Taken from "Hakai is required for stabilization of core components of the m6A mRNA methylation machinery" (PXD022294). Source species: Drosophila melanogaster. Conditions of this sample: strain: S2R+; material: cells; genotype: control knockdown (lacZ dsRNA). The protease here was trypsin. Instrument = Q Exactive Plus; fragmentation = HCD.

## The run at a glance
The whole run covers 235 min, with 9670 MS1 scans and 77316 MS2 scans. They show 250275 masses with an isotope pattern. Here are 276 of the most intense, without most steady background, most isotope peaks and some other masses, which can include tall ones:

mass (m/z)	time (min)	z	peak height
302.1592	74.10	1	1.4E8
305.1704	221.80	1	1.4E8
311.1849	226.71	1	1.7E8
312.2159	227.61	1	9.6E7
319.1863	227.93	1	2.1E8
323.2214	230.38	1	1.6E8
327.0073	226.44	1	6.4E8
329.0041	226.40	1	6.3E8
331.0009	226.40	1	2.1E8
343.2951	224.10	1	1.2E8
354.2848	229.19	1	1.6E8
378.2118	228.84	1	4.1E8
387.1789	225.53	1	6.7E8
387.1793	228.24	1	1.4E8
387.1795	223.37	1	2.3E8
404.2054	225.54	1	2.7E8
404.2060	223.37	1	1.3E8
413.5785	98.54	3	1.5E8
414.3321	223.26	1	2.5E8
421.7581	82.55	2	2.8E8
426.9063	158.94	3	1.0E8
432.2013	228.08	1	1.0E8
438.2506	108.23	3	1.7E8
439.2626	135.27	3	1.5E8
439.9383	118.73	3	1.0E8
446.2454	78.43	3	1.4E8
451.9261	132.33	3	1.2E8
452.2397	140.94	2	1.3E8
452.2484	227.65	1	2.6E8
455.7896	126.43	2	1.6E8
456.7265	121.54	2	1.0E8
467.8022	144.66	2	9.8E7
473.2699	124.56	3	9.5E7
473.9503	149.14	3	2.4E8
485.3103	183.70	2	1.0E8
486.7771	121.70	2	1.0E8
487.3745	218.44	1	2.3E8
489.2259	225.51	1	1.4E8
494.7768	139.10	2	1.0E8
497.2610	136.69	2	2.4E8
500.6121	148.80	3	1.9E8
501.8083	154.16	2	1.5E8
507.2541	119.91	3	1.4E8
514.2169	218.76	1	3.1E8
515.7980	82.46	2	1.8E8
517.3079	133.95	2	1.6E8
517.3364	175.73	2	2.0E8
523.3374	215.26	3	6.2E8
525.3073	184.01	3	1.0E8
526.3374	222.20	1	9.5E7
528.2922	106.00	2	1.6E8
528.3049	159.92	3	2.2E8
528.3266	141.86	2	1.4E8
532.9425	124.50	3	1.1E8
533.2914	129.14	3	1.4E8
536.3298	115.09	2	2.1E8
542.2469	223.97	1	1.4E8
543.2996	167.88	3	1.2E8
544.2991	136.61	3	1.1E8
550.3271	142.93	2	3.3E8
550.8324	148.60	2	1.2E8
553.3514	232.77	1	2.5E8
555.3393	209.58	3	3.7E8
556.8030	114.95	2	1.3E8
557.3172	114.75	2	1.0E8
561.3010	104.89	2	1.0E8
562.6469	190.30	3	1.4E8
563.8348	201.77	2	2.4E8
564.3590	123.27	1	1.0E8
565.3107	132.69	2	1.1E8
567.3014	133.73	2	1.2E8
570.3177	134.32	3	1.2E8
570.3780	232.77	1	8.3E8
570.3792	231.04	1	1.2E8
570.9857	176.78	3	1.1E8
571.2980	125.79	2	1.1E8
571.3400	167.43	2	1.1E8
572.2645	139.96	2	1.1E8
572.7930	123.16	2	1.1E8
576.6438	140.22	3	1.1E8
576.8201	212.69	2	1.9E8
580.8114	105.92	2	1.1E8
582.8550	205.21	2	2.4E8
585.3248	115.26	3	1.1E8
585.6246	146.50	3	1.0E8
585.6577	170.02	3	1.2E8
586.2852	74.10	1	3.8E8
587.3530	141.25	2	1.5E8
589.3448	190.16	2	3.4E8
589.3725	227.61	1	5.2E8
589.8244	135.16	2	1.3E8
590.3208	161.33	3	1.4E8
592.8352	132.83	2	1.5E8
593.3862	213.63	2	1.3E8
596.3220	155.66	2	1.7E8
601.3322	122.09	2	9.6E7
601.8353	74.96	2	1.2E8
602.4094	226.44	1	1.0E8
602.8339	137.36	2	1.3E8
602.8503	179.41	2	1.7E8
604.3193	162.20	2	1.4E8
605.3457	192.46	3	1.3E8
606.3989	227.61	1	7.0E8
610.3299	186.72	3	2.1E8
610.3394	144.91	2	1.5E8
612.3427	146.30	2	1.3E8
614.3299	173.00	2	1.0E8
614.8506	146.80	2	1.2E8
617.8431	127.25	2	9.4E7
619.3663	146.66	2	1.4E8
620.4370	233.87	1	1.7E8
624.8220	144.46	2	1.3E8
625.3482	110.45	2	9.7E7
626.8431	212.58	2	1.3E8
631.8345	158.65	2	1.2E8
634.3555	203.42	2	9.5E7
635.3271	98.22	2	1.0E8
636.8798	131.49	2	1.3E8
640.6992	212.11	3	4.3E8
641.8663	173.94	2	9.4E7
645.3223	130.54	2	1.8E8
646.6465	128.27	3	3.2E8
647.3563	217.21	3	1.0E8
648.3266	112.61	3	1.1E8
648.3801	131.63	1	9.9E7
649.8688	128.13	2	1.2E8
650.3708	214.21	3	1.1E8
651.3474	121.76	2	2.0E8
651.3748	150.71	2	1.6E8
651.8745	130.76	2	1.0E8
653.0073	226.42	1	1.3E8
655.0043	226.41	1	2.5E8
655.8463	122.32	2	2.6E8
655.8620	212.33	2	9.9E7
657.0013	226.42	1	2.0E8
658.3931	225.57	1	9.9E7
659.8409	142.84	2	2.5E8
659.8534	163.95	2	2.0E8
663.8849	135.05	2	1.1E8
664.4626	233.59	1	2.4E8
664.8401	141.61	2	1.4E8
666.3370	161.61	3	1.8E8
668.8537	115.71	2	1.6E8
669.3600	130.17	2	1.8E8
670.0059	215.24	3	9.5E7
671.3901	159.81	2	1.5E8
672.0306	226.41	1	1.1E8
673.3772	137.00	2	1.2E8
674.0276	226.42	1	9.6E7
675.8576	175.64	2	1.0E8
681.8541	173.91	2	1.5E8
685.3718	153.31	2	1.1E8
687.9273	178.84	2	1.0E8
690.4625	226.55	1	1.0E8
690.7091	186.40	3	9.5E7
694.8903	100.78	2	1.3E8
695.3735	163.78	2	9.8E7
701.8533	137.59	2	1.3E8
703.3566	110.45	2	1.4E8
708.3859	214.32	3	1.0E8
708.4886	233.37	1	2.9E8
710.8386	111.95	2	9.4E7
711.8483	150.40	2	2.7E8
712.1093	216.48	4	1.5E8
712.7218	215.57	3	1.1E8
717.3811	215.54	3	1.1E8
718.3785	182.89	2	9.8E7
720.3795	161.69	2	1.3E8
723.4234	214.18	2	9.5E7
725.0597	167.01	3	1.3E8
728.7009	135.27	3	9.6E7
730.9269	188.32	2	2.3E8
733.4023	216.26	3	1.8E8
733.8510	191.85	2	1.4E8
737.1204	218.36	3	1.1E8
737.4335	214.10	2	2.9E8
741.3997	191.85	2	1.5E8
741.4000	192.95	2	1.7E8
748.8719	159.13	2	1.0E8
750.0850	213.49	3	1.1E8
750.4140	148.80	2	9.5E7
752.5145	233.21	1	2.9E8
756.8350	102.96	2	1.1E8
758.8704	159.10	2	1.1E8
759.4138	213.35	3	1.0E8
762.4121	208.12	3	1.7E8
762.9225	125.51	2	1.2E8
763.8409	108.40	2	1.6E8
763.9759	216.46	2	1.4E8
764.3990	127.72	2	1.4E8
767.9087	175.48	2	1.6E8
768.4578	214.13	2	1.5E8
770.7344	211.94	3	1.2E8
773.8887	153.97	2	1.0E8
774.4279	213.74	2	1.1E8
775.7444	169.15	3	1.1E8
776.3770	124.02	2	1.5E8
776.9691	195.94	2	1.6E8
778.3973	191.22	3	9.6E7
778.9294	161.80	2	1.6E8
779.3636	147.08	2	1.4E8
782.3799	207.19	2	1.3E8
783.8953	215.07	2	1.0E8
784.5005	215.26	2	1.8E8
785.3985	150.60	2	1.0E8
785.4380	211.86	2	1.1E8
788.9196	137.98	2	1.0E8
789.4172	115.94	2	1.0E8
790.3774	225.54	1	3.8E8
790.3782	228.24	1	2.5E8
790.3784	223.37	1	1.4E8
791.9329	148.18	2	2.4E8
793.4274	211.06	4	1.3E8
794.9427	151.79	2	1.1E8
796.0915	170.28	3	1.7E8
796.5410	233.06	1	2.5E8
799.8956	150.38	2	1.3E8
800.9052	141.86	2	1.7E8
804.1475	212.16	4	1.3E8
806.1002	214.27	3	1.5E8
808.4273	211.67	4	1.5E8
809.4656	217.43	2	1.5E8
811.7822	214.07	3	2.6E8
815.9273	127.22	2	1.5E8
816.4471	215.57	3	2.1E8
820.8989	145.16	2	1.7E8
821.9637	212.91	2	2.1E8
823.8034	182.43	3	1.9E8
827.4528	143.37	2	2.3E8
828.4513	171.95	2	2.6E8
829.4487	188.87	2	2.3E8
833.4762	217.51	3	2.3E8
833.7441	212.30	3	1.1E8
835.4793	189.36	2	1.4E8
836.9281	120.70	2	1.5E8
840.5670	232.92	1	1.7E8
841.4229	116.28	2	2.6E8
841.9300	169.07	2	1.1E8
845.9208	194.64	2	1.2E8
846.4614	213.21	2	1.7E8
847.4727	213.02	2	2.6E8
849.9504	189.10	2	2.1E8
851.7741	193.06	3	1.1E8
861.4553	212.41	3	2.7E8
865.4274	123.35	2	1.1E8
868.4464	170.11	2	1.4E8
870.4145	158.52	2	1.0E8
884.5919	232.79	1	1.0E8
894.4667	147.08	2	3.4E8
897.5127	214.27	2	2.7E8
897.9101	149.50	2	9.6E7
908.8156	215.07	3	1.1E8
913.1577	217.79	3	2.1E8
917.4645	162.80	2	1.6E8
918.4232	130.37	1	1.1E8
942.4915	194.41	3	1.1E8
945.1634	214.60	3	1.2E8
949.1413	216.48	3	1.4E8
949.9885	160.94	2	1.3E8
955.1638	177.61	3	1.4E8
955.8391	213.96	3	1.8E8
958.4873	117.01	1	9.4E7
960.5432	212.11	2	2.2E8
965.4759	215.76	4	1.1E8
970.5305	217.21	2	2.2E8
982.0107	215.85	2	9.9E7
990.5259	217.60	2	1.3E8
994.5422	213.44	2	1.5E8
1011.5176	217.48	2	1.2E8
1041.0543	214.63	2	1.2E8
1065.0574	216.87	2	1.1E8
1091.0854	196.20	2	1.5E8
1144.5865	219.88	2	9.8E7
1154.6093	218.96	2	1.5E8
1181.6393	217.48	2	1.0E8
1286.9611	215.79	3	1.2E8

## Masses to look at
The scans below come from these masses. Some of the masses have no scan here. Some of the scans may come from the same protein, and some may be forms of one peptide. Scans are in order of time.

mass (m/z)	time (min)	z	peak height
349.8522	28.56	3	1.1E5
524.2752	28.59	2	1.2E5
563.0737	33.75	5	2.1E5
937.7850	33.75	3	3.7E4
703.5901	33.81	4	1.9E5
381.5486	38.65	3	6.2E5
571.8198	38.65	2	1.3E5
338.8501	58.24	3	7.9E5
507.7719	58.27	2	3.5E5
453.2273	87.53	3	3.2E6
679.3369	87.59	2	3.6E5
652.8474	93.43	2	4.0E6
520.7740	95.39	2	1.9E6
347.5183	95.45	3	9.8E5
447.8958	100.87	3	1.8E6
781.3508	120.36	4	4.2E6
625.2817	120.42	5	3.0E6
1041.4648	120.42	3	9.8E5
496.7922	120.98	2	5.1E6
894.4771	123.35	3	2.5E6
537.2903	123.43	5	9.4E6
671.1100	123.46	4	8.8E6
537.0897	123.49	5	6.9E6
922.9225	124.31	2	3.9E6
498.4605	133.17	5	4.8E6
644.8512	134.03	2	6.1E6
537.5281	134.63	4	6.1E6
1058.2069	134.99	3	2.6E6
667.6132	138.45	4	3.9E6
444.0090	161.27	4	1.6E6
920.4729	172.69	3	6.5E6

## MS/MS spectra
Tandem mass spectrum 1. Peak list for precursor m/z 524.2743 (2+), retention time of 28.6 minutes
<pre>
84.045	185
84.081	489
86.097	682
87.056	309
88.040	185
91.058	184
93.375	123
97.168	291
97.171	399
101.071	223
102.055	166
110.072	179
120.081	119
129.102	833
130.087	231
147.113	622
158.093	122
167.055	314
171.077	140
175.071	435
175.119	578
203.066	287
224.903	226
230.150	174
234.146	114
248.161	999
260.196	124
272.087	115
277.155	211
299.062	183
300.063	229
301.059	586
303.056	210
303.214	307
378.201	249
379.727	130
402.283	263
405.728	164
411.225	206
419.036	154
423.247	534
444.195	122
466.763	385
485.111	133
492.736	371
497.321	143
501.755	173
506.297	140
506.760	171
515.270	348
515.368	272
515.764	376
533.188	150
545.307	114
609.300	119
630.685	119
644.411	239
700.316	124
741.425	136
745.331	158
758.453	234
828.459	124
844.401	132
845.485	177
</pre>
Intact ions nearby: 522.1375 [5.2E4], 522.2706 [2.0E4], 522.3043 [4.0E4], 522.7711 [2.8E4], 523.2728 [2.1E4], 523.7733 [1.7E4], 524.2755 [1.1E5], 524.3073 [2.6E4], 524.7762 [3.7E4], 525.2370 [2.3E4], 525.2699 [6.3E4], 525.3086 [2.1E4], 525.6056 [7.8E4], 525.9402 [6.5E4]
Explained peaks:
175.119  y1
303.214  y2
402.283  y3
515.368  y4
644.411  y5
758.453  y6
379.727  y6^2
845.485  y7
423.247  y7^2
466.763  y8^2
203.066  b2
533.188  b5
745.331  b7
158.093  y1-17
741.425  y6-17
828.459  y7-17
272.087  b3-18
88.040  a1
175.071  a2
515.270  precursor-18^2
515.764  precursor-17^2
84.045  imm. E-18
84.081  imm. K-17
86.097  imm. L/I
87.056  imm. N
102.055  imm. E
Candidate: DSSNELVKR, 99%

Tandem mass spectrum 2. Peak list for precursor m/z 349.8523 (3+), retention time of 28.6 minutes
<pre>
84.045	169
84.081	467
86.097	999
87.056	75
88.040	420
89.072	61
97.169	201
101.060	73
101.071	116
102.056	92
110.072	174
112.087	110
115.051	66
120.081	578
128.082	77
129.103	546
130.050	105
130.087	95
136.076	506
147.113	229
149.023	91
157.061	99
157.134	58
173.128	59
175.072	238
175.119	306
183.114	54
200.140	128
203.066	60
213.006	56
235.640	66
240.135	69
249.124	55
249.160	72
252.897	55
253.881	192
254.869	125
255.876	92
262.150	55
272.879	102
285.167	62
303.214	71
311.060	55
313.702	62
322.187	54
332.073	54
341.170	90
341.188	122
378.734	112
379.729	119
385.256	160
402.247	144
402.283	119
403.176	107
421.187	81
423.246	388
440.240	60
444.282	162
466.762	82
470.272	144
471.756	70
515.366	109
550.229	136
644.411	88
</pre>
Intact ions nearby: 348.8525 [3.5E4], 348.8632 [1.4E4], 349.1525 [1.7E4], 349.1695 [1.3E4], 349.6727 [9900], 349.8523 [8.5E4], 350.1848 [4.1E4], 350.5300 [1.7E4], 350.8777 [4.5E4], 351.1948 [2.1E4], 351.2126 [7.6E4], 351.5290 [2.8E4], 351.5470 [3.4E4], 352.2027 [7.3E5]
The same neutral mass as scan 1, in a different charge state and at about the same time. The peaks in common include that scan's y1, y2, y3, y4, y5, y6^2, y7^2 and y8^2.
Explained peaks:
175.119  y1
303.214  y2
402.283  y3
515.366  y4
644.411  y5
379.729  y6^2
423.246  y7^2
466.762  y8^2
203.066  b2
385.256  y3-17
313.702  y5-18^2
88.040  a1
175.072  a2
84.045  imm. E-18
84.081  imm. K-17
86.097  imm. L/I
87.056  imm. N
102.056  imm. E
112.087  imm. R-17
Candidate: DSSNELVKR, 99%

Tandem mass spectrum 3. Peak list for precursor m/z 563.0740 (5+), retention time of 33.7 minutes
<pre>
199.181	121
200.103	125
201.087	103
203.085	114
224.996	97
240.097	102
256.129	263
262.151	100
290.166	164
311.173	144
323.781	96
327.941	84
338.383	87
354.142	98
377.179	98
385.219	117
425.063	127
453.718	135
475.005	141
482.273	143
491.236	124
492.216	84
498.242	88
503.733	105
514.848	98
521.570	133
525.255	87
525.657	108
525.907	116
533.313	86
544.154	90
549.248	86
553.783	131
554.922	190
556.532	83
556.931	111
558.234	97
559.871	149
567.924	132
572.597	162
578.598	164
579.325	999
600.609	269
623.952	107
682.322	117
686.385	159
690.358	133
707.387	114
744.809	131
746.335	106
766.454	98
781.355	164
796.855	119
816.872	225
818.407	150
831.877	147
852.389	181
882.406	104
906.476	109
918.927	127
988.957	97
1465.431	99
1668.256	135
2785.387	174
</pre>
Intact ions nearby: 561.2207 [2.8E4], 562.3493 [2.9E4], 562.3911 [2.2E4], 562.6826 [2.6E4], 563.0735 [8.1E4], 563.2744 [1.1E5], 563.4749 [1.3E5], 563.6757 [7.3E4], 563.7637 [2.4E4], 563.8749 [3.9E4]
Explained peaks:
385.219  y3
482.273  y4
579.325  y5
290.166  y5^2
707.387  y6
906.476  y8
796.855  y15^2
882.406  b16^2
988.957  b19^2
690.358  y6-17
818.407  y7-17
852.389  y16-17^2
256.129  b3-18
Candidate: ATTPDRPNHTKDDNAEAAAQQPPHTK, 90%

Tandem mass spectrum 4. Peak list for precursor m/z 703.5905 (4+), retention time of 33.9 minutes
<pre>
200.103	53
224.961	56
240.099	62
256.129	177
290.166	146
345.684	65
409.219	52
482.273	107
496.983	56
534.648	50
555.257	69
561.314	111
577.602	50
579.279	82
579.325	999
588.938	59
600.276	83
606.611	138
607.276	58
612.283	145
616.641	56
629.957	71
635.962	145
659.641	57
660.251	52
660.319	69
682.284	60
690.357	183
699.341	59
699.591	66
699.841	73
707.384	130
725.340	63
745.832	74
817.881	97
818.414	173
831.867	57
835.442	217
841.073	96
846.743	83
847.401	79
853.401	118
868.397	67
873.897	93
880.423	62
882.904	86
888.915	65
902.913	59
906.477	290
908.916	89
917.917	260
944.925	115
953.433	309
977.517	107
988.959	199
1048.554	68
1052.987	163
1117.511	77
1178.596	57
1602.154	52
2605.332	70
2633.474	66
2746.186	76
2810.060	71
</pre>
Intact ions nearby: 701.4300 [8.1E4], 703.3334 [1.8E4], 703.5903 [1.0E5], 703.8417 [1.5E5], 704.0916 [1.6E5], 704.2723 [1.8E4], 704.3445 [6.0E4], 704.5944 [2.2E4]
The same neutral mass as scan 3, at another charge and at about the same time. Recurring here: scan 3's b19^2, y4, y5, y5^2, y6 and y8.
Explained peaks:
482.273  y4
579.325  y5
290.166  y5^2
707.384  y6
835.442  y7
906.477  y8
977.517  y9
1048.554  y10
846.743  y23^3
880.423  y24^3
725.340  b13^2
817.881  b15^2
917.917  b17^2
612.283  b17^3
953.433  b18^2
635.962  b18^3
988.959  b19^2
659.641  b19^3
1052.987  b20^2
561.314  y5-18
690.357  y6-17
345.684  y6-17^2
818.414  y7-17
409.219  y7-18^2
256.129  b3-18
908.916  b17-18^2
944.925  b18-17^2
200.103  AQ internal
Candidate: ATTPDRPNHTKDDNAEAAAQQPPHTK, 90%

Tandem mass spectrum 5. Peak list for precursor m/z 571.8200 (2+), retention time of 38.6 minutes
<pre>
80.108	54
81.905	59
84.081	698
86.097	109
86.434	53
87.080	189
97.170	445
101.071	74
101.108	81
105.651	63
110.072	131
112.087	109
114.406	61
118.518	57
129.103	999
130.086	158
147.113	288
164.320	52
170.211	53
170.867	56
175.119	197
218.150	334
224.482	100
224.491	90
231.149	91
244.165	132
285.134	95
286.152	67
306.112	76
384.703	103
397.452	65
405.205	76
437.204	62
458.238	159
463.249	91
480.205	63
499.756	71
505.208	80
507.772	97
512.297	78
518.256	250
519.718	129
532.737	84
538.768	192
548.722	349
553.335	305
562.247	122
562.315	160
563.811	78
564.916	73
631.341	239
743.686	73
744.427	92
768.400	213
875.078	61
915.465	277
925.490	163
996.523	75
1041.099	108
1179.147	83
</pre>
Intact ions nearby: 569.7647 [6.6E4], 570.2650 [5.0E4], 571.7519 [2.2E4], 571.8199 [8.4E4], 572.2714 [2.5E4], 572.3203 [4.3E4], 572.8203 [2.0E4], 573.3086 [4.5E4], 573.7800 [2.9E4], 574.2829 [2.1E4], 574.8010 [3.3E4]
Explained peaks:
147.113  y1
218.150  y2
518.256  y6
631.341  y7
768.400  y8
384.703  y8^2
915.465  y9
458.238  y9^2
507.772  y10^2
512.297  b4
925.490  b9
463.249  b9^2
996.523  b10
129.103  y1-18
130.086  y1-17
101.108  a1
84.081  imm. K-17
86.097  imm. L/I
110.072  imm. H
Candidate: KVFHLGGGEAK, 99%

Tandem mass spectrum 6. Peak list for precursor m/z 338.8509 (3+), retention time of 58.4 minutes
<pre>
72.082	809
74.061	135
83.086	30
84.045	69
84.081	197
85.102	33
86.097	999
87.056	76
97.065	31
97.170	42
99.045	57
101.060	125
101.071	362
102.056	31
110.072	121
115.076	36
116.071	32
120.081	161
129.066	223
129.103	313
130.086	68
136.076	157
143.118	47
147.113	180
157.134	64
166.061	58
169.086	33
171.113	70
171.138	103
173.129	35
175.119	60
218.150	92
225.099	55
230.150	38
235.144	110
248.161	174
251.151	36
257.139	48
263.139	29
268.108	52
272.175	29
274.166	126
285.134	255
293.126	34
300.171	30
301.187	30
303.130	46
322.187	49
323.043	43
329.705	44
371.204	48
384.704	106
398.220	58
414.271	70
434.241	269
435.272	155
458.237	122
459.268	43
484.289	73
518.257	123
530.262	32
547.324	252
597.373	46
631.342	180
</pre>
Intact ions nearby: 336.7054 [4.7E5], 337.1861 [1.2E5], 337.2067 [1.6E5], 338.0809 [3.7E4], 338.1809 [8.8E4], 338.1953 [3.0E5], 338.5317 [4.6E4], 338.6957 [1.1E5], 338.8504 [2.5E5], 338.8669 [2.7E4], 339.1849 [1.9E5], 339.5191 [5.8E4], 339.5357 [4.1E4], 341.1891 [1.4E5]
Compared with scan 5, this peptide measures about 128.09 Da lighter. Shared peaks include scan 5's y1, y2, y6, y7, y8^2 and y9^2.
Explained peaks:
147.113  y1
74.061  y1^2
218.150  y2
518.257  y6
631.342  y7
384.704  y8^2
458.237  y9^2
129.103  y1-18
130.086  y1-17
143.118  LG-28 internal
171.113  LG internal
251.151  HL internal
257.139  FH-28 internal
285.134  FH internal
398.220  FHL internal
72.082  imm. V
84.045  imm. E-18
84.081  imm. K-17
86.097  imm. L/I
102.056  imm. E
110.072  imm. H
120.081  imm. F
Candidate: VFHLGGGEAK, 99%

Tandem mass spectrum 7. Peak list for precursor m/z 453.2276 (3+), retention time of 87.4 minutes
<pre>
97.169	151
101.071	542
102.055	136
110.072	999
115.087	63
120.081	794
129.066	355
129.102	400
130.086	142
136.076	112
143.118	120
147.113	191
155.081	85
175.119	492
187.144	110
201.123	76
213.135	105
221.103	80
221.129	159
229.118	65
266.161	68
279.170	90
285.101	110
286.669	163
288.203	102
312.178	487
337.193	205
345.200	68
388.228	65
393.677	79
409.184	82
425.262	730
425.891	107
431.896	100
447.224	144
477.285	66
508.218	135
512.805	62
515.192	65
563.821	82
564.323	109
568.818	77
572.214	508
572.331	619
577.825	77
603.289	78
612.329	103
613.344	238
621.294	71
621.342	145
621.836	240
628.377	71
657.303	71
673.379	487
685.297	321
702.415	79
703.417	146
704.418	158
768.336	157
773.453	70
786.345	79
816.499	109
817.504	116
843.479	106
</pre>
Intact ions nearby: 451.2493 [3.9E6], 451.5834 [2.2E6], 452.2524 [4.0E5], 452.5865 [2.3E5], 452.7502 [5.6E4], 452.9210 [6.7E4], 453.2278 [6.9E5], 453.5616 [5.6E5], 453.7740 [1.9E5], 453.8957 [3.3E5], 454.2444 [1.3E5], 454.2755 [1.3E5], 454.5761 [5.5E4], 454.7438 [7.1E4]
Explained peaks:
175.119  y1
312.178  y2
425.262  y3
213.135  y3^2
572.331  y4
286.669  y4^2
673.379  y5
337.193  y5^2
843.479  y7
285.101  b2
515.192  b4
572.214  b5
685.297  b6
786.345  b7
393.677  b7^2
221.103  b2-64
508.218  b5-64
768.336  b7-18
657.303  a6
431.896  precursor-64^3
447.224  precursor-18^3
102.055  imm. E
110.072  imm. H
120.081  imm. F
Candidate: HM(ox)TEGLTFLHR, 99%

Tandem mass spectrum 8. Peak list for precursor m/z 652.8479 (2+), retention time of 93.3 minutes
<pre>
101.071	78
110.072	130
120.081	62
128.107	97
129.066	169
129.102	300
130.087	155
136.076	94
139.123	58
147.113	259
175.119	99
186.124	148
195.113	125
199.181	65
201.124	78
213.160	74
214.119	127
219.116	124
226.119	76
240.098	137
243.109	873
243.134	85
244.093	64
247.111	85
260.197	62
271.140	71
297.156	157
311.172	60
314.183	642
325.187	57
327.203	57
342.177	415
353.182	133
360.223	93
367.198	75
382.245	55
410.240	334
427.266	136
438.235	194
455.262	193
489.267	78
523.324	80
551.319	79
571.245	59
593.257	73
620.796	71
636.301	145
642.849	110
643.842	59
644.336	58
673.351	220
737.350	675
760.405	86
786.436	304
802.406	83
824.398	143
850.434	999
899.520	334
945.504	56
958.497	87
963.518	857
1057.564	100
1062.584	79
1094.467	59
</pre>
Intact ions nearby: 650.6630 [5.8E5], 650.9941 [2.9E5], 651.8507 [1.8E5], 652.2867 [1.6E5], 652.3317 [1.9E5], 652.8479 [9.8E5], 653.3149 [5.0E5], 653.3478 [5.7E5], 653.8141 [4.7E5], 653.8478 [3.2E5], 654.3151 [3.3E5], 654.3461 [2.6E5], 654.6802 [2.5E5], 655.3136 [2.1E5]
Explained peaks:
147.113  y1
360.223  y4
489.267  y5
636.301  y6
737.350  y7
850.434  y8
963.518  y9
1062.584  y10
129.066  b2
243.109  b3
342.177  b4
455.262  b5
129.102  y1-18
130.087  y1-17
673.351  y7-64
786.436  y8-64
899.520  y9-64
945.504  y9-18
438.235  b5-17
551.319  b6-17
101.071  a2
314.183  a4
427.266  a5
643.842  precursor-18^2
644.336  precursor-17^2
186.124  NV-28 internal
213.160  VL internal
214.119  NV internal
244.093  EGG internal
271.140  GNV internal
327.203  NVL internal
Candidate: AGNVLLTM(ox)EGGVK, 99%

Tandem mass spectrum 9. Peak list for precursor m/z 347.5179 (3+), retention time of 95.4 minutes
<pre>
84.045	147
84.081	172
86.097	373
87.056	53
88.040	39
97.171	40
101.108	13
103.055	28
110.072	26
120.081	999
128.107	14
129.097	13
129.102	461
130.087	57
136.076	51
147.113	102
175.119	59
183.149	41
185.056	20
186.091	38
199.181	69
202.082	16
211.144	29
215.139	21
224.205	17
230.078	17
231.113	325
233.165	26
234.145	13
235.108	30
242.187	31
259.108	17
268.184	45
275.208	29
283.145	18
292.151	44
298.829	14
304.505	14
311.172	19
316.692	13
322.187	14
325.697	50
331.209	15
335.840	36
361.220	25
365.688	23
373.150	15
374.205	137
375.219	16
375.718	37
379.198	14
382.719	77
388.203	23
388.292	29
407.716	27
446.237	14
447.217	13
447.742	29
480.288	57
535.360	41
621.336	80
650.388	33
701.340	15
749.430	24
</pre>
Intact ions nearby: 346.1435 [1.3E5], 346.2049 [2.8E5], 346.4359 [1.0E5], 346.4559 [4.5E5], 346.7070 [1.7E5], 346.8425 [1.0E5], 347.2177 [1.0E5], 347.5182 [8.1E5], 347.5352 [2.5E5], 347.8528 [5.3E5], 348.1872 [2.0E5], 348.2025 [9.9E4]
Explained peaks:
147.113  y1
275.208  y2
388.292  y3
535.360  y4
268.184  y4^2
650.388  y5
325.697  y5^2
382.719  y6^2
304.505  y7^3
129.102  y1-18
130.087  y1-17
316.692  y5-18^2
374.205  y6-17^2
447.742  y7-17^2
259.108  b2-18
373.150  b3-18
202.082  ND-28 internal
230.078  ND internal
242.187  LK internal
84.045  imm. E-18
84.081  imm. K-17
86.097  imm. L/I
87.056  imm. N
88.040  imm. D
101.108  imm. K
120.081  imm. F
Candidate: EFNDFLKK, 99%

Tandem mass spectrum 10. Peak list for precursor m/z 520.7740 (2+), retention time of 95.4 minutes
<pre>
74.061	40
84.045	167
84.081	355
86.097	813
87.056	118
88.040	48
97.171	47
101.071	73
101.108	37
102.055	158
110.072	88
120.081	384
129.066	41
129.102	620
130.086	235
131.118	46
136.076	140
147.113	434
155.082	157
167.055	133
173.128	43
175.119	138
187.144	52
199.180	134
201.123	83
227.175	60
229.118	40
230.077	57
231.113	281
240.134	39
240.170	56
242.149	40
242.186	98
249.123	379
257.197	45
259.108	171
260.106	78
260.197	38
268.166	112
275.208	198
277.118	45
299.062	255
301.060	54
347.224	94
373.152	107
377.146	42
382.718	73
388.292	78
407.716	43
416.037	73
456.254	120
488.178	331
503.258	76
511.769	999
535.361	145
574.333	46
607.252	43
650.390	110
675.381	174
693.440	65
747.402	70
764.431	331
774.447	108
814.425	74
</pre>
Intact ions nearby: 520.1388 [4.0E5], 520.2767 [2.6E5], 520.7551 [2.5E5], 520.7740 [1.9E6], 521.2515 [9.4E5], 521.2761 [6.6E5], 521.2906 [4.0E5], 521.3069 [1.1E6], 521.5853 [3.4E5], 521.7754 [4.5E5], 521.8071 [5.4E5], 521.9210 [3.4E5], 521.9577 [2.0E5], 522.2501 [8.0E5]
The same neutral mass as scan 9, at another charge and at about the same time. The peaks in common include that scan's y1, y2, y3, y4, y5 and y6^2.
Explained peaks:
147.113  y1
275.208  y2
388.292  y3
535.361  y4
650.390  y5
764.431  y6
382.718  y6^2
456.254  y7^2
277.118  b2
129.102  y1-18
130.086  y1-17
257.197  y2-18
747.402  y6-17
259.108  b2-18
373.152  b3-18
488.178  b4-18
102.055  a1
249.123  a2
511.769  precursor-18^2
230.077  ND internal
242.186  LK internal
377.146  FND internal
84.045  imm. E-18
84.081  imm. K-17
86.097  imm. L/I
87.056  imm. N
88.040  imm. D
101.108  imm. K
120.081  imm. F
Candidate: EFNDFLKK, 99%

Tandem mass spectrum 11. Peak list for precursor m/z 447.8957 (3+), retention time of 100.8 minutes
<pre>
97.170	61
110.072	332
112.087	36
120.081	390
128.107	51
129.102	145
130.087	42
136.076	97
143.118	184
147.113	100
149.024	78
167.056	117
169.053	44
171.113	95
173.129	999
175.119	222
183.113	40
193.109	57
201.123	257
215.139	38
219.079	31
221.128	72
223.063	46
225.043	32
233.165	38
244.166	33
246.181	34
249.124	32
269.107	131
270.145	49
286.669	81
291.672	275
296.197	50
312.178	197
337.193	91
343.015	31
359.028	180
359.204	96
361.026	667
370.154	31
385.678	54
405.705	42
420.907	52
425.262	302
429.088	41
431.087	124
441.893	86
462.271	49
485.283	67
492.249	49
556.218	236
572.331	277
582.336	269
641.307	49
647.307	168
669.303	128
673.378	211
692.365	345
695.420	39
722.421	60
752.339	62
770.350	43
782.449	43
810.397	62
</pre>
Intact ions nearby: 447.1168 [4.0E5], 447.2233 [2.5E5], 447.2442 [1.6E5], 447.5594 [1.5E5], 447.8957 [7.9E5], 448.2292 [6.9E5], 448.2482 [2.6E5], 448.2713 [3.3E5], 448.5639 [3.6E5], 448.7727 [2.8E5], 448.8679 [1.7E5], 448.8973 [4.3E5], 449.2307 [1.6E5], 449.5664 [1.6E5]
Relative to scan 7, this peptide measures about 16.00 Da lighter. The peaks in common include that scan's y1, y2, y3, y4, y4^2, y5 and y5^2. Moved by the same mass, divided by the ion's charge: that scan's b2 to 269.107, b5 to 556.218, b6 to 669.303, b7 to 770.350, b7^2 to 385.678.
Explained peaks:
175.119  y1
312.178  y2
425.262  y3
572.331  y4
286.669  y4^2
673.378  y5
337.193  y5^2
269.107  b2
370.154  b3
556.218  b5
669.303  b6
770.350  b7
385.678  b7^2
752.339  b7-18
641.307  a6
441.893  precursor-18^3
110.072  imm. H
112.087  imm. R-17
120.081  imm. F
Candidate: HMTEGLTFLHR, 99%

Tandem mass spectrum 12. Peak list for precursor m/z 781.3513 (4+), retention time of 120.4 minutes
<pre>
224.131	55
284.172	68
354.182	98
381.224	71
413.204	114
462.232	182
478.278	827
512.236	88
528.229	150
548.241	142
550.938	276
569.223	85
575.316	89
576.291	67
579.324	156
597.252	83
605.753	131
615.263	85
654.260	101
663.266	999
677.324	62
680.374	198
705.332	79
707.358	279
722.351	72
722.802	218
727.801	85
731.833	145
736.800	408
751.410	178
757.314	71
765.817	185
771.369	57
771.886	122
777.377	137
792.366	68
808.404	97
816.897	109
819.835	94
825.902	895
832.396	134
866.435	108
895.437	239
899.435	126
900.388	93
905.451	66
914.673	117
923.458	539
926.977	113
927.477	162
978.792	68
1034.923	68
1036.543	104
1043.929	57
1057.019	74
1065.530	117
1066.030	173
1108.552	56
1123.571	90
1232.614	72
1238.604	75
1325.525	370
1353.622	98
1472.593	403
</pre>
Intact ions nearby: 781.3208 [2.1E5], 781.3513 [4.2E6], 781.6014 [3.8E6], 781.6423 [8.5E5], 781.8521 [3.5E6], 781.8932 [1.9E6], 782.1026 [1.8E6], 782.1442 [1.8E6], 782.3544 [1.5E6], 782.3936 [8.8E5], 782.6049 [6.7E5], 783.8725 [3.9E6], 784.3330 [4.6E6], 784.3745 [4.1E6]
Explained peaks:
284.172  y2
381.224  y3
478.278  y4
579.324  y5
680.374  y6
751.410  y7
866.435  y8
923.458  y9
462.232  y9^2
1036.543  y10
1123.571  y11
1238.604  y12
1353.622  y13
677.324  y13^2
777.377  y15^2
825.902  y16^2
550.938  y16^3
899.435  y17^2
576.291  b5
705.332  b6
792.366  b7
548.241  b10^2
605.753  b11^2
1325.525  b12
663.266  b12^2
1472.593  b13
736.800  b13^2
1043.929  b19^2
905.451  y9-18
816.897  y16-18^2
654.260  b12-18^2
727.801  b13-18^2
819.835  b15-18^2
1034.923  b19-18^2
413.204  PSLD internal
528.229  PSLDD internal
615.263  PSLDDS internal
Candidate: STHLHESSTDDDFPSLDDSLGDATTPPHK, 99%

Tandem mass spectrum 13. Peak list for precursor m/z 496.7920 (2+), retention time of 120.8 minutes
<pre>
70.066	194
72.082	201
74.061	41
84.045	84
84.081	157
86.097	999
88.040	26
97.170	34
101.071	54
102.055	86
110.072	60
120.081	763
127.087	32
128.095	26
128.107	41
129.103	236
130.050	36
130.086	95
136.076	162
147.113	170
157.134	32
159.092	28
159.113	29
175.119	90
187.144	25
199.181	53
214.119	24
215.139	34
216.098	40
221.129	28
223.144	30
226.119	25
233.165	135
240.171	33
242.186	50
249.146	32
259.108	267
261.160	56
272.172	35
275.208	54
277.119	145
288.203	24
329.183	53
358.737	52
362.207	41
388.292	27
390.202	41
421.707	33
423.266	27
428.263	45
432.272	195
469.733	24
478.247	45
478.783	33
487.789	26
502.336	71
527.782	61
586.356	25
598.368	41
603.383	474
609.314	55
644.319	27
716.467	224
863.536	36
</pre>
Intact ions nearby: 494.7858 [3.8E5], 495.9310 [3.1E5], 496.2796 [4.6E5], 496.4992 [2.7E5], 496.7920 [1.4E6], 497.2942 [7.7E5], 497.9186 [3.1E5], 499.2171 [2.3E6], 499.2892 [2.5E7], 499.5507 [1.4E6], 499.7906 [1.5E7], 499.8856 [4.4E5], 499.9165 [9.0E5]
Explained peaks:
147.113  y1
275.208  y2
388.292  y3
502.336  y4
603.383  y5
716.467  y6
358.737  y6^2
863.536  y7
432.272  y7^2
130.050  b1
277.119  b2
390.202  b3
129.103  y1-18
130.086  y1-17
586.356  y5-17
423.266  y7-18^2
259.108  b2-18
102.055  a1
362.207  a3
487.789  precursor-18^2
187.144  IT-28 internal
215.139  IT internal
216.098  TN internal
233.165  FI-28 internal
242.186  LK internal
261.160  FI internal
329.183  ITN internal
74.061  imm. T
84.081  imm. K-17
86.097  imm. L/I
120.081  imm. F
Candidate: (ac)-SFITNLKK, 99%

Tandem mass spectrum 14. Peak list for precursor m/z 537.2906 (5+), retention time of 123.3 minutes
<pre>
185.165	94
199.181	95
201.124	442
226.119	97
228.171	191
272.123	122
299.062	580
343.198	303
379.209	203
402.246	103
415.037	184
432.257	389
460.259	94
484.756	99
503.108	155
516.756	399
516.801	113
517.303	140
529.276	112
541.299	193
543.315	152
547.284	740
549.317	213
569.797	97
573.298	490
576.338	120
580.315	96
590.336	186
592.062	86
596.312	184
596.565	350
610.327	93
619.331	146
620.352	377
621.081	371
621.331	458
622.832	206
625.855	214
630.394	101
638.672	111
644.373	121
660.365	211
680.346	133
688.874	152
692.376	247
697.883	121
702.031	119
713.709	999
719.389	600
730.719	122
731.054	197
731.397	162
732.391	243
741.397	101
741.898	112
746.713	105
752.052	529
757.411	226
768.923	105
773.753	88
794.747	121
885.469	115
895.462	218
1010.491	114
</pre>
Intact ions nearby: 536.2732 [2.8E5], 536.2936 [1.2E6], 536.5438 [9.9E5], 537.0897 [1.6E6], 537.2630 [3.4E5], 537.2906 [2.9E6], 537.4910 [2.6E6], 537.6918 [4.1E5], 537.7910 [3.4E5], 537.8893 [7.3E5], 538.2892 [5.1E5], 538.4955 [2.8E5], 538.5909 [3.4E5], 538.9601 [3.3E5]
Explained peaks:
402.246  y3
549.317  y4
620.352  y5
757.411  y6
379.209  y6^2
885.469  y7
516.756  y8^2
573.298  y9^2
622.832  y10^2
680.346  y11^2
638.672  y16^3
713.709  y18^3
752.052  y19^3
794.747  y20^3
201.124  b2
543.315  b5
719.389  b13^2
768.923  b14^2
484.756  y8-64^2
541.299  y9-64^2
343.198  VKD internal
Candidate: SLVKDPQVRPTTDVLM(ox)QHAFINR isolated at M+1, 99%

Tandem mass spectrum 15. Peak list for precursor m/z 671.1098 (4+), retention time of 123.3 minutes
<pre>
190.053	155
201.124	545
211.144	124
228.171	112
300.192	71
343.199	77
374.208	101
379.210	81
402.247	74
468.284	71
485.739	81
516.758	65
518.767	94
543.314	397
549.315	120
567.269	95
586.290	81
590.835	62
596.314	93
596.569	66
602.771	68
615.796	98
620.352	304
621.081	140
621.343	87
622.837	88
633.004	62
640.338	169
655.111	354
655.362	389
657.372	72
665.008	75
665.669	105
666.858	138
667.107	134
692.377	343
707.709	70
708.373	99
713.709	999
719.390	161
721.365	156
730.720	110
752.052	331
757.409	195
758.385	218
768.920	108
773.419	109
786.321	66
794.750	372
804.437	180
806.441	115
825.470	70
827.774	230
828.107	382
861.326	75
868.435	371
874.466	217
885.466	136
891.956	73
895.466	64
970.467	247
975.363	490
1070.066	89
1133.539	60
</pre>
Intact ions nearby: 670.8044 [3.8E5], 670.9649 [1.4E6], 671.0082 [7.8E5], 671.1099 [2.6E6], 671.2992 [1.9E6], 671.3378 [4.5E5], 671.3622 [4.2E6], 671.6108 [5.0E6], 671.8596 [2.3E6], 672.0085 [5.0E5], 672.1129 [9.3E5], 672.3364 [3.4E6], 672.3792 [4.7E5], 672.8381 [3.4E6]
Explained peaks:
402.247  y3
549.315  y4
620.352  y5
757.409  y6
379.210  y6^2
885.466  y7
516.758  y8^2
622.837  y10^2
1070.066  y18^2
713.709  y18^3
752.052  y19^3
794.750  y20^3
596.314  y20^4
827.774  y21^3
621.081  y21^4
201.124  b2
300.192  b3
543.314  b5
719.390  b13^2
768.920  b14^2
825.470  b15^2
868.435  y7-17
590.835  y10-64^2
655.111  precursor-64^4
666.858  precursor-17^4
228.171  VK internal
343.199  VKD internal
596.569  y20^4 iso1
655.362  precursor-64^4 iso1
667.107  precursor-17^4 iso1
828.107  y21^3 iso1
Candidate: SLVKDPQVRPTTDVLM(ox)QHAFINR, 99%

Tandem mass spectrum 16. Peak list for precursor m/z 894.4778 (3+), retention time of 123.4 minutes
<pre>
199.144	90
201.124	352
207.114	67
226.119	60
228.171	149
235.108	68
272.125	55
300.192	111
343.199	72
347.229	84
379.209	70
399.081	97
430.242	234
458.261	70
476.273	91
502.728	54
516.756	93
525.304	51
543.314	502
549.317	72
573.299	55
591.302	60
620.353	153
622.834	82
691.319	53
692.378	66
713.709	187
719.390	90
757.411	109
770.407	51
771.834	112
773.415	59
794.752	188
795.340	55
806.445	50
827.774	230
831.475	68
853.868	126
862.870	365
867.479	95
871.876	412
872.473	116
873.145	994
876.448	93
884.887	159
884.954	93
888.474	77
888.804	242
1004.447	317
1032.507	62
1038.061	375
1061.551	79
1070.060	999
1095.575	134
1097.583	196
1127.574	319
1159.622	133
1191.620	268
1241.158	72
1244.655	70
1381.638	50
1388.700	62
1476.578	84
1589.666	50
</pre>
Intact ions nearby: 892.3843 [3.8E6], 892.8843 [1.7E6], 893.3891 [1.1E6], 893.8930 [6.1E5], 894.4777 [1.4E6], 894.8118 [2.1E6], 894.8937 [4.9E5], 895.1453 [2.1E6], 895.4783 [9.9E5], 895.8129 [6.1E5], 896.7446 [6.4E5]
The same neutral mass as scan 15, at another charge and at about the same time. Shared peaks include scan 15's y5, y6, y6^2, y8^2, y10^2, y18^2, y20^3 and y21^3.
Explained peaks:
549.317  y4
620.353  y5
757.411  y6
379.209  y6^2
1032.507  y8
516.756  y8^2
573.299  y9^2
1244.655  y10
622.834  y10^2
1070.060  y18^2
1127.574  y19^2
1191.620  y20^2
794.752  y20^3
1241.158  y21^2
827.774  y21^3
201.124  b2
300.192  b3
543.314  b5
719.390  b13^2
1038.061  y18-64^2
1061.551  y18-17^2
1095.575  y19-64^2
1159.622  y20-64^2
525.304  b5-18
873.145  precursor-64^3
888.474  precursor-18^3
888.804  precursor-17^3
343.199  VKD internal
Candidate: SLVKDPQVRPTTDVLM(ox)QHAFINR, 99%

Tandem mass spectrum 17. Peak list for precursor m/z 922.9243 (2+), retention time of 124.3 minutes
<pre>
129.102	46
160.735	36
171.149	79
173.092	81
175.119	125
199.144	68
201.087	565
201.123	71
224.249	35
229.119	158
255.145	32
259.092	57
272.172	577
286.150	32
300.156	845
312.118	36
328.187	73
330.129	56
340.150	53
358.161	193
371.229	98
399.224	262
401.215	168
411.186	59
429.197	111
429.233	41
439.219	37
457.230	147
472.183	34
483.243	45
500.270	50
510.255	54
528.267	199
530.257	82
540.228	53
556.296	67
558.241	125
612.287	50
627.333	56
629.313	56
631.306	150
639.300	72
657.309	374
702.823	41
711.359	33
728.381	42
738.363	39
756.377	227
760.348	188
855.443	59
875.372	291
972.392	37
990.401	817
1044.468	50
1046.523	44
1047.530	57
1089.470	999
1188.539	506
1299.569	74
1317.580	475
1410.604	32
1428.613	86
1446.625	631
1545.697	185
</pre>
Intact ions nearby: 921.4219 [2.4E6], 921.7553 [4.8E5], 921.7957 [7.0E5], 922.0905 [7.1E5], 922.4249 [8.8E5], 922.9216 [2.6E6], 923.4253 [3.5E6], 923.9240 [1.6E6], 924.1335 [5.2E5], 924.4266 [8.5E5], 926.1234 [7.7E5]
Explained peaks:
175.119  y1
272.172  y2
401.215  y3
530.257  y4
631.306  y5
760.348  y6
875.372  y7
990.401  y8
1089.470  y9
1188.539  y10
1317.580  y11
1446.625  y12
1545.697  y13
201.087  b2
300.156  b3
399.224  b4
528.267  b5
657.309  b6
756.377  b7
855.443  b8
255.145  y2-17
972.392  y8-18
1299.569  y11-18
1428.613  y12-18
510.255  b5-18
639.300  b6-18
738.363  b7-18
173.092  a2
371.229  a4
500.270  a5
629.313  a6
728.381  a7
171.149  VV-28 internal
199.144  VV internal
201.123  EV-28 internal
229.119  EV internal
259.092  EE internal
328.187  EVV internal
330.129  VDD internal
340.150  VEE-18 internal
358.161  VEE internal
429.197  VVDD internal
457.230  EVVE internal
Candidate: AEVVEEVVDDETEEPR, 99%

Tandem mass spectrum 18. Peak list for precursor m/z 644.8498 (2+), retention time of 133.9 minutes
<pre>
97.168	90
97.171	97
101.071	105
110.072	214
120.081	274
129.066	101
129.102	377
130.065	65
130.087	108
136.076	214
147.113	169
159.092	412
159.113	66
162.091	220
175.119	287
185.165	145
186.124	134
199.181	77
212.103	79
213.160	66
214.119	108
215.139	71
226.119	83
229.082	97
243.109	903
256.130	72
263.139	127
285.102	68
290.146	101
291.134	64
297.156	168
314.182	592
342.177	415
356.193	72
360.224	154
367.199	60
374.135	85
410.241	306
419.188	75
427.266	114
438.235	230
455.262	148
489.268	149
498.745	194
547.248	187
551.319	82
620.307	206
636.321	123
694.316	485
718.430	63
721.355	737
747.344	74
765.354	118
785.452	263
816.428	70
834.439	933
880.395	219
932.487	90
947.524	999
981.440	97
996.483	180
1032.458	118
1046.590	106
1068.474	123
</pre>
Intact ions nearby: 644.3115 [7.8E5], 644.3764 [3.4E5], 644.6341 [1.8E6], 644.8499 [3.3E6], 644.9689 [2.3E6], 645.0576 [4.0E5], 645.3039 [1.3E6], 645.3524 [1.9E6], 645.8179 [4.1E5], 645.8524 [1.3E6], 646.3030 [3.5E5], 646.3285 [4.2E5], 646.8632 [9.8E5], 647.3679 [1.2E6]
Compared with scan 8, the neutral mass is about 16.00 Da lighter. Shared peaks include scan 8's b2, b3, b4, b5, y1, y4 and y5. Shifted by that mass: scan 8's y6 to 620.307, y7 to 721.355, y8 to 834.439, y9 to 947.524, y10 to 1046.590.
Explained peaks:
147.113  y1
360.224  y4
489.268  y5
620.307  y6
721.355  y7
834.439  y8
947.524  y9
1046.590  y10
129.066  b2
243.109  b3
342.177  b4
455.262  b5
129.102  y1-18
130.087  y1-17
816.428  y8-18
438.235  b5-17
551.319  b6-17
101.071  a2
314.182  a4
427.266  a5
185.165  VL-28 internal
186.124  NV-28 internal
213.160  VL internal
214.119  NV internal
215.139  LT internal
Candidate: AGNVLLTMEGGVK, 99%

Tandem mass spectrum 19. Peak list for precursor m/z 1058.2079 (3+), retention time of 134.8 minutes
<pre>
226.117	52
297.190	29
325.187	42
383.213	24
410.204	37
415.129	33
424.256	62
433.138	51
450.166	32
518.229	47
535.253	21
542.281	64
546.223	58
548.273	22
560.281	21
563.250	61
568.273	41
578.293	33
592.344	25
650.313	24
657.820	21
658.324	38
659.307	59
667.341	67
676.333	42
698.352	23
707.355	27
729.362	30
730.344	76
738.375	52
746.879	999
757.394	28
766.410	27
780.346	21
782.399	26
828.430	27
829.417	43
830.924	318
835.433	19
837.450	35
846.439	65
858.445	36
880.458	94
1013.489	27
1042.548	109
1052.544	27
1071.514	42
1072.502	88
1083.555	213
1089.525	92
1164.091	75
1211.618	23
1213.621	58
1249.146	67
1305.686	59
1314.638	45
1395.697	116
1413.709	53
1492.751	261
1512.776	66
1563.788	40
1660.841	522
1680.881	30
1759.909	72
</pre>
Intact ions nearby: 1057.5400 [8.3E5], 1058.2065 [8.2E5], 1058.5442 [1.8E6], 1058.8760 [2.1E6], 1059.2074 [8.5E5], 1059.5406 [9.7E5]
Explained peaks:
383.213  y3
757.394  y7
858.445  y8
1083.555  y10
542.281  y10^2
1211.618  y11
1395.697  y13
698.352  y13^2
1492.751  y14
746.879  y14^2
1563.788  y15
782.399  y15^2
1660.841  y16
830.924  y16^2
1759.909  y17
880.458  y17^2
1042.548  y21^2
1164.091  y23^2
1213.621  y24^2
1249.146  y25^2
1305.686  y26^2
450.166  b4
563.250  b5
676.333  b6
846.439  b8
1089.525  b10
1314.638  b13
1413.709  b14
1512.776  b15
433.138  b4-17
546.223  b5-17
658.324  b6-18
659.307  b6-17
729.362  b7-18
730.344  b7-17
828.430  b8-18
829.417  b8-17
1071.514  b10-18
1072.502  b10-17
535.253  a5
226.117  QP internal
325.187  PAGV internal
410.204  PPSQ internal
424.256  PAGVV internal
578.293  PAPPSQ internal
Candidate: QSSM(ox)ILAVNEPAGVVPAPPSQPQTSSTVHAR, 99%

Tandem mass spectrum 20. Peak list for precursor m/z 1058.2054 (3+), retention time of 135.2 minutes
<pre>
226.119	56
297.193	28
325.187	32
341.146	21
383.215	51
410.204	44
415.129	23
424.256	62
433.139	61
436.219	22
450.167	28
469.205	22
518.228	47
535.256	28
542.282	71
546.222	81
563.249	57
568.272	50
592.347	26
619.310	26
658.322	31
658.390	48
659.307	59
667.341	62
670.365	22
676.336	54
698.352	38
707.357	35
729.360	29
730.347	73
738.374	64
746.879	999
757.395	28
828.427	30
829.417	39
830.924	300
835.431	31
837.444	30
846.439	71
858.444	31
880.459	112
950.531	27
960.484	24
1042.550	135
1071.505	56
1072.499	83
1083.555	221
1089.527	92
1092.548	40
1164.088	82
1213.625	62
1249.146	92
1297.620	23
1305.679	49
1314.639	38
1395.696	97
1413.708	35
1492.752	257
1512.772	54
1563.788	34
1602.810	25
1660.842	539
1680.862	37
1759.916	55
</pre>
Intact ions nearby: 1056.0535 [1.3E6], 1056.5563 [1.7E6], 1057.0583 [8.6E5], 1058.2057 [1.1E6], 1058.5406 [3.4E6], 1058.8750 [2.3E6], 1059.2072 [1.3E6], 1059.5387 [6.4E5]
Same precursor as scan 19 and at about the same time. Shared peaks include that scan's y16^2, y17, y17^2, y21^2, y23^2, y24^2, y25^2 and y26^2.
Explained peaks:
383.215  y3
670.365  y6
757.395  y7
858.444  y8
1083.555  y10
542.282  y10^2
1395.696  y13
698.352  y13^2
1492.752  y14
746.879  y14^2
1563.788  y15
1660.842  y16
830.924  y16^2
1759.916  y17
880.459  y17^2
1042.550  y21^2
1164.088  y23^2
1213.625  y24^2
1249.146  y25^2
1305.679  y26^2
450.167  b4
563.249  b5
676.336  b6
846.439  b8
960.484  b9
1089.527  b10
1314.639  b13
1413.708  b14
1512.772  b15
1680.862  b17
433.139  b4-17
546.222  b5-17
658.322  b6-18
659.307  b6-17
729.360  b7-18
730.347  b7-17
828.427  b8-18
829.417  b8-17
1071.505  b10-18
1072.499  b10-17
1297.620  b13-17
535.256  a5
226.119  QP internal
325.187  PAGV internal
341.146  NEP internal
410.204  PPSQ internal
424.256  PAGVV internal
Candidate: QSSM(ox)ILAVNEPAGVVPAPPSQPQTSSTVHAR, 99%

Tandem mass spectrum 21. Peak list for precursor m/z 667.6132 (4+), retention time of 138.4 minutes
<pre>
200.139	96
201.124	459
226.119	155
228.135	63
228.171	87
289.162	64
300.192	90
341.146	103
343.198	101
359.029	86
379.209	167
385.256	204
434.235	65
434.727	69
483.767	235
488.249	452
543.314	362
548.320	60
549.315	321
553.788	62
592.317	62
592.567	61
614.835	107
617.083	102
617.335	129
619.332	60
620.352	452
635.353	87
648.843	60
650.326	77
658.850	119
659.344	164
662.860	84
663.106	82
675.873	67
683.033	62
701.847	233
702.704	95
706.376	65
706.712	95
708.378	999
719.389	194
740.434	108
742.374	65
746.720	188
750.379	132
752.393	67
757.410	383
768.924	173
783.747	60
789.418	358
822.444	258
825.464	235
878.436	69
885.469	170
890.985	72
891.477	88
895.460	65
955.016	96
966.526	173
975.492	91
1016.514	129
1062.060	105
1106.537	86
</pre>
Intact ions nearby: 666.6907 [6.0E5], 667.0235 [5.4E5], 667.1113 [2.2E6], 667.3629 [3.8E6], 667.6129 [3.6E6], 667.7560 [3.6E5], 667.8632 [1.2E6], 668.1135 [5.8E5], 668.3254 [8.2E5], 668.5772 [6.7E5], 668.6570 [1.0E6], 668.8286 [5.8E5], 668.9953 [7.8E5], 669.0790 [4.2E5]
Explained peaks:
289.162  y2
549.315  y4
620.352  y5
757.410  y6
379.209  y6^2
885.469  y7
1016.514  y8
614.835  y10^2
1062.060  y18^2
708.378  y18^3
746.720  y19^3
789.418  y20^3
592.317  y20^4
822.444  y21^3
617.083  y21^4
201.124  b2
300.192  b3
543.314  b5
719.389  b13^2
768.924  b14^2
825.464  b15^2
890.985  b16^2
955.016  b17^2
706.376  b19^3
434.727  y7-17^2
662.860  precursor-17^4
200.139  QV-28 internal
226.119  PQ internal
228.135  QV internal
228.171  VK internal
341.146  DPQ internal
343.198  VKD internal
592.567  y20^4 iso1
617.335  y21^4 iso1
663.106  precursor-17^4 iso1
706.712  b19^3 iso1
Candidate: SLVKDPQVRPTTDVLMQHAFINR isolated at M+2, 99%

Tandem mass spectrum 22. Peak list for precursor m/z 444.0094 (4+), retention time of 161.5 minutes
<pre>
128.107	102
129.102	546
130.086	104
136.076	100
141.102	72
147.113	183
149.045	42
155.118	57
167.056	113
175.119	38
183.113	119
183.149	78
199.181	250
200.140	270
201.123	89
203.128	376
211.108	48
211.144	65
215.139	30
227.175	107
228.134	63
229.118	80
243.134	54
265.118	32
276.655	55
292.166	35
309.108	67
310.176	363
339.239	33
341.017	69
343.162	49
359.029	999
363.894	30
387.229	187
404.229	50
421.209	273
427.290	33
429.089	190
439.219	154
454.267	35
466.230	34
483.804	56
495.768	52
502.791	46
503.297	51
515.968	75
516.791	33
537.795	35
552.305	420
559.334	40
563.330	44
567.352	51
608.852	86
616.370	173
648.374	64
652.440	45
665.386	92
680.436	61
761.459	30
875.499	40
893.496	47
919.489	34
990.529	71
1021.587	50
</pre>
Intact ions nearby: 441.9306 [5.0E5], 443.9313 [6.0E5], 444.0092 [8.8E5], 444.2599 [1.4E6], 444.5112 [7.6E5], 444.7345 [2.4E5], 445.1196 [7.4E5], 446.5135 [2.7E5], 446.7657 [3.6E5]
Explained peaks:
147.113  y1
310.176  y2
439.219  y3
552.305  y4
276.655  y4^2
665.386  y5
893.496  y7
1021.587  y8
616.370  y10^2
515.968  y13^3
387.229  y13^4
228.134  b2
343.162  b3
129.102  y1-18
130.086  y1-17
292.166  y2-18
421.209  y3-18
502.791  y8-17^2
559.334  y9-17^2
211.108  b2-17
200.140  a2
339.239  KPI internal
454.267  PIKD internal
567.352  PIKDL internal
680.436  PIKDLL internal
136.076  imm. Y
503.297  y8-17^2 iso1
Candidate: NLDAKPIKDLLLEYK, 99%

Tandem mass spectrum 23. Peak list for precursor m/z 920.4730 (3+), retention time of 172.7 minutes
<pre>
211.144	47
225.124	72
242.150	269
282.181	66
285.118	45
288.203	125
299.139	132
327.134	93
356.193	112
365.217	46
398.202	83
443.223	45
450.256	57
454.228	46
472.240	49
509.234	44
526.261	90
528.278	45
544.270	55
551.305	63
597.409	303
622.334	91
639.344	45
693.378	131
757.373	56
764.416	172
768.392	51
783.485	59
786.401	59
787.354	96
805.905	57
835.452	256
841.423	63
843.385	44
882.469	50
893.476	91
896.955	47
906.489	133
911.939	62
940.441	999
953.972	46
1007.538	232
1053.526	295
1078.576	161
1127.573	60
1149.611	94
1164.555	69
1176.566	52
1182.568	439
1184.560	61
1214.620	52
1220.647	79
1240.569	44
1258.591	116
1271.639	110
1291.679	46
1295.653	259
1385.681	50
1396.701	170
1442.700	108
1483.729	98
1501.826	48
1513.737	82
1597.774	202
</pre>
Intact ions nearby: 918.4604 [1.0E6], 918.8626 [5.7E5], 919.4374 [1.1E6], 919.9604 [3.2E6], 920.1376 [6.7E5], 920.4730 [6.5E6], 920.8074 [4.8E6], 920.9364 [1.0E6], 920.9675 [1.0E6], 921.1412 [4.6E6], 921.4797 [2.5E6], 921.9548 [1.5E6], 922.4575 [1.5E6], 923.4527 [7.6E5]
Explained peaks:
450.256  y4
551.305  y5
622.334  y6
693.378  y7
764.416  y8
835.452  y9
906.489  y10
1007.538  y11
1078.576  y12
1149.611  y13
1220.647  y14
1291.679  y15
1501.826  y17
787.354  b7
1258.591  b12
805.905  b16^2
841.423  b17^2
1214.620  y26-17^2
1240.569  b12-18
953.972  b20-18^2
282.181  PIA internal
472.240  PSSSL internal
Candidate: DAKEQSQPSSSLPIAAAATAAAAATTTTK, 99%

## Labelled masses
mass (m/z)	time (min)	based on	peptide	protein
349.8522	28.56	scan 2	DSSNELVKR	Slik
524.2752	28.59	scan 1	DSSNELVKR	Slik
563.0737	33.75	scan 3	ATTPDRPNHTKDDNAEAAAQQPPHTK	Slik
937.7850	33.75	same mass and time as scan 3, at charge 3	ATTPDRPNHTKDDNAEAAAQQPPHTK	Slik
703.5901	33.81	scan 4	ATTPDRPNHTKDDNAEAAAQQPPHTK	Slik
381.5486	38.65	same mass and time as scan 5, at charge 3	KVFHLGGGEAK	Slik
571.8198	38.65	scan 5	KVFHLGGGEAK	Slik
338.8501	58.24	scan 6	VFHLGGGEAK	Slik
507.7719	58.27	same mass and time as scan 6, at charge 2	VFHLGGGEAK	Slik
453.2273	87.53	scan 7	HM(ox)TEGLTFLHR	Slik
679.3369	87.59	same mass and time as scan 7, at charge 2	HM(ox)TEGLTFLHR	Slik
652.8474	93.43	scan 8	AGNVLLTM(ox)EGGVK	Slik
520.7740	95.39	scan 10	EFNDFLKK	Slik
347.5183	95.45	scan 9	EFNDFLKK	Slik
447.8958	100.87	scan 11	HMTEGLTFLHR	Slik
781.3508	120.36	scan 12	STHLHESSTDDDFPSLDDSLGDATTPPHK	Slik
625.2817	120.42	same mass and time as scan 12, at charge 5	STHLHESSTDDDFPSLDDSLGDATTPPHK	Slik
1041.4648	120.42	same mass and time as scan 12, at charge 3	STHLHESSTDDDFPSLDDSLGDATTPPHK	Slik
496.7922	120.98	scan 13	(ac)-SFITNLKK	Slik
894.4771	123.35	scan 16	SLVKDPQVRPTTDVLM(ox)QHAFINR	Slik
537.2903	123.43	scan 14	SLVKDPQVRPTTDVLM(ox)QHAFINR isolated at M+1	Slik
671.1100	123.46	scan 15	SLVKDPQVRPTTDVLM(ox)QHAFINR	Slik
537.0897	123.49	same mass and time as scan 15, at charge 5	SLVKDPQVRPTTDVLM(ox)QHAFINR	Slik
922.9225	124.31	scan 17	AEVVEEVVDDETEEPR	Slik
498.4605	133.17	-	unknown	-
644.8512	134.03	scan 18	AGNVLLTMEGGVK	Slik
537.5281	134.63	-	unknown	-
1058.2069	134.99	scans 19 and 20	QSSM(ox)ILAVNEPAGVVPAPPSQPQTSSTVHAR	Slik
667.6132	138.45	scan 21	SLVKDPQVRPTTDVLMQHAFINR isolated at M+2	Slik
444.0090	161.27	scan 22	NLDAKPIKDLLLEYK	Slik
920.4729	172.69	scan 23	DAKEQSQPSSSLPIAAAATAAAAATTTTK	Slik

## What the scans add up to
- Scans 1, 2, 3, 4, 5, 6, 7, 8, 9, 10, 11, 12, 13, 14, 15, 16, 17, 18, 19, 20, 21, 22 and 23: 14 peptides of Sterile20-like kinase, isoform B (Slik, Q9W179). These scans cover residues 2-19, 141-151, 161-173, 267-328, 361-415, 633-692 and 748-756 of its 1703 residues.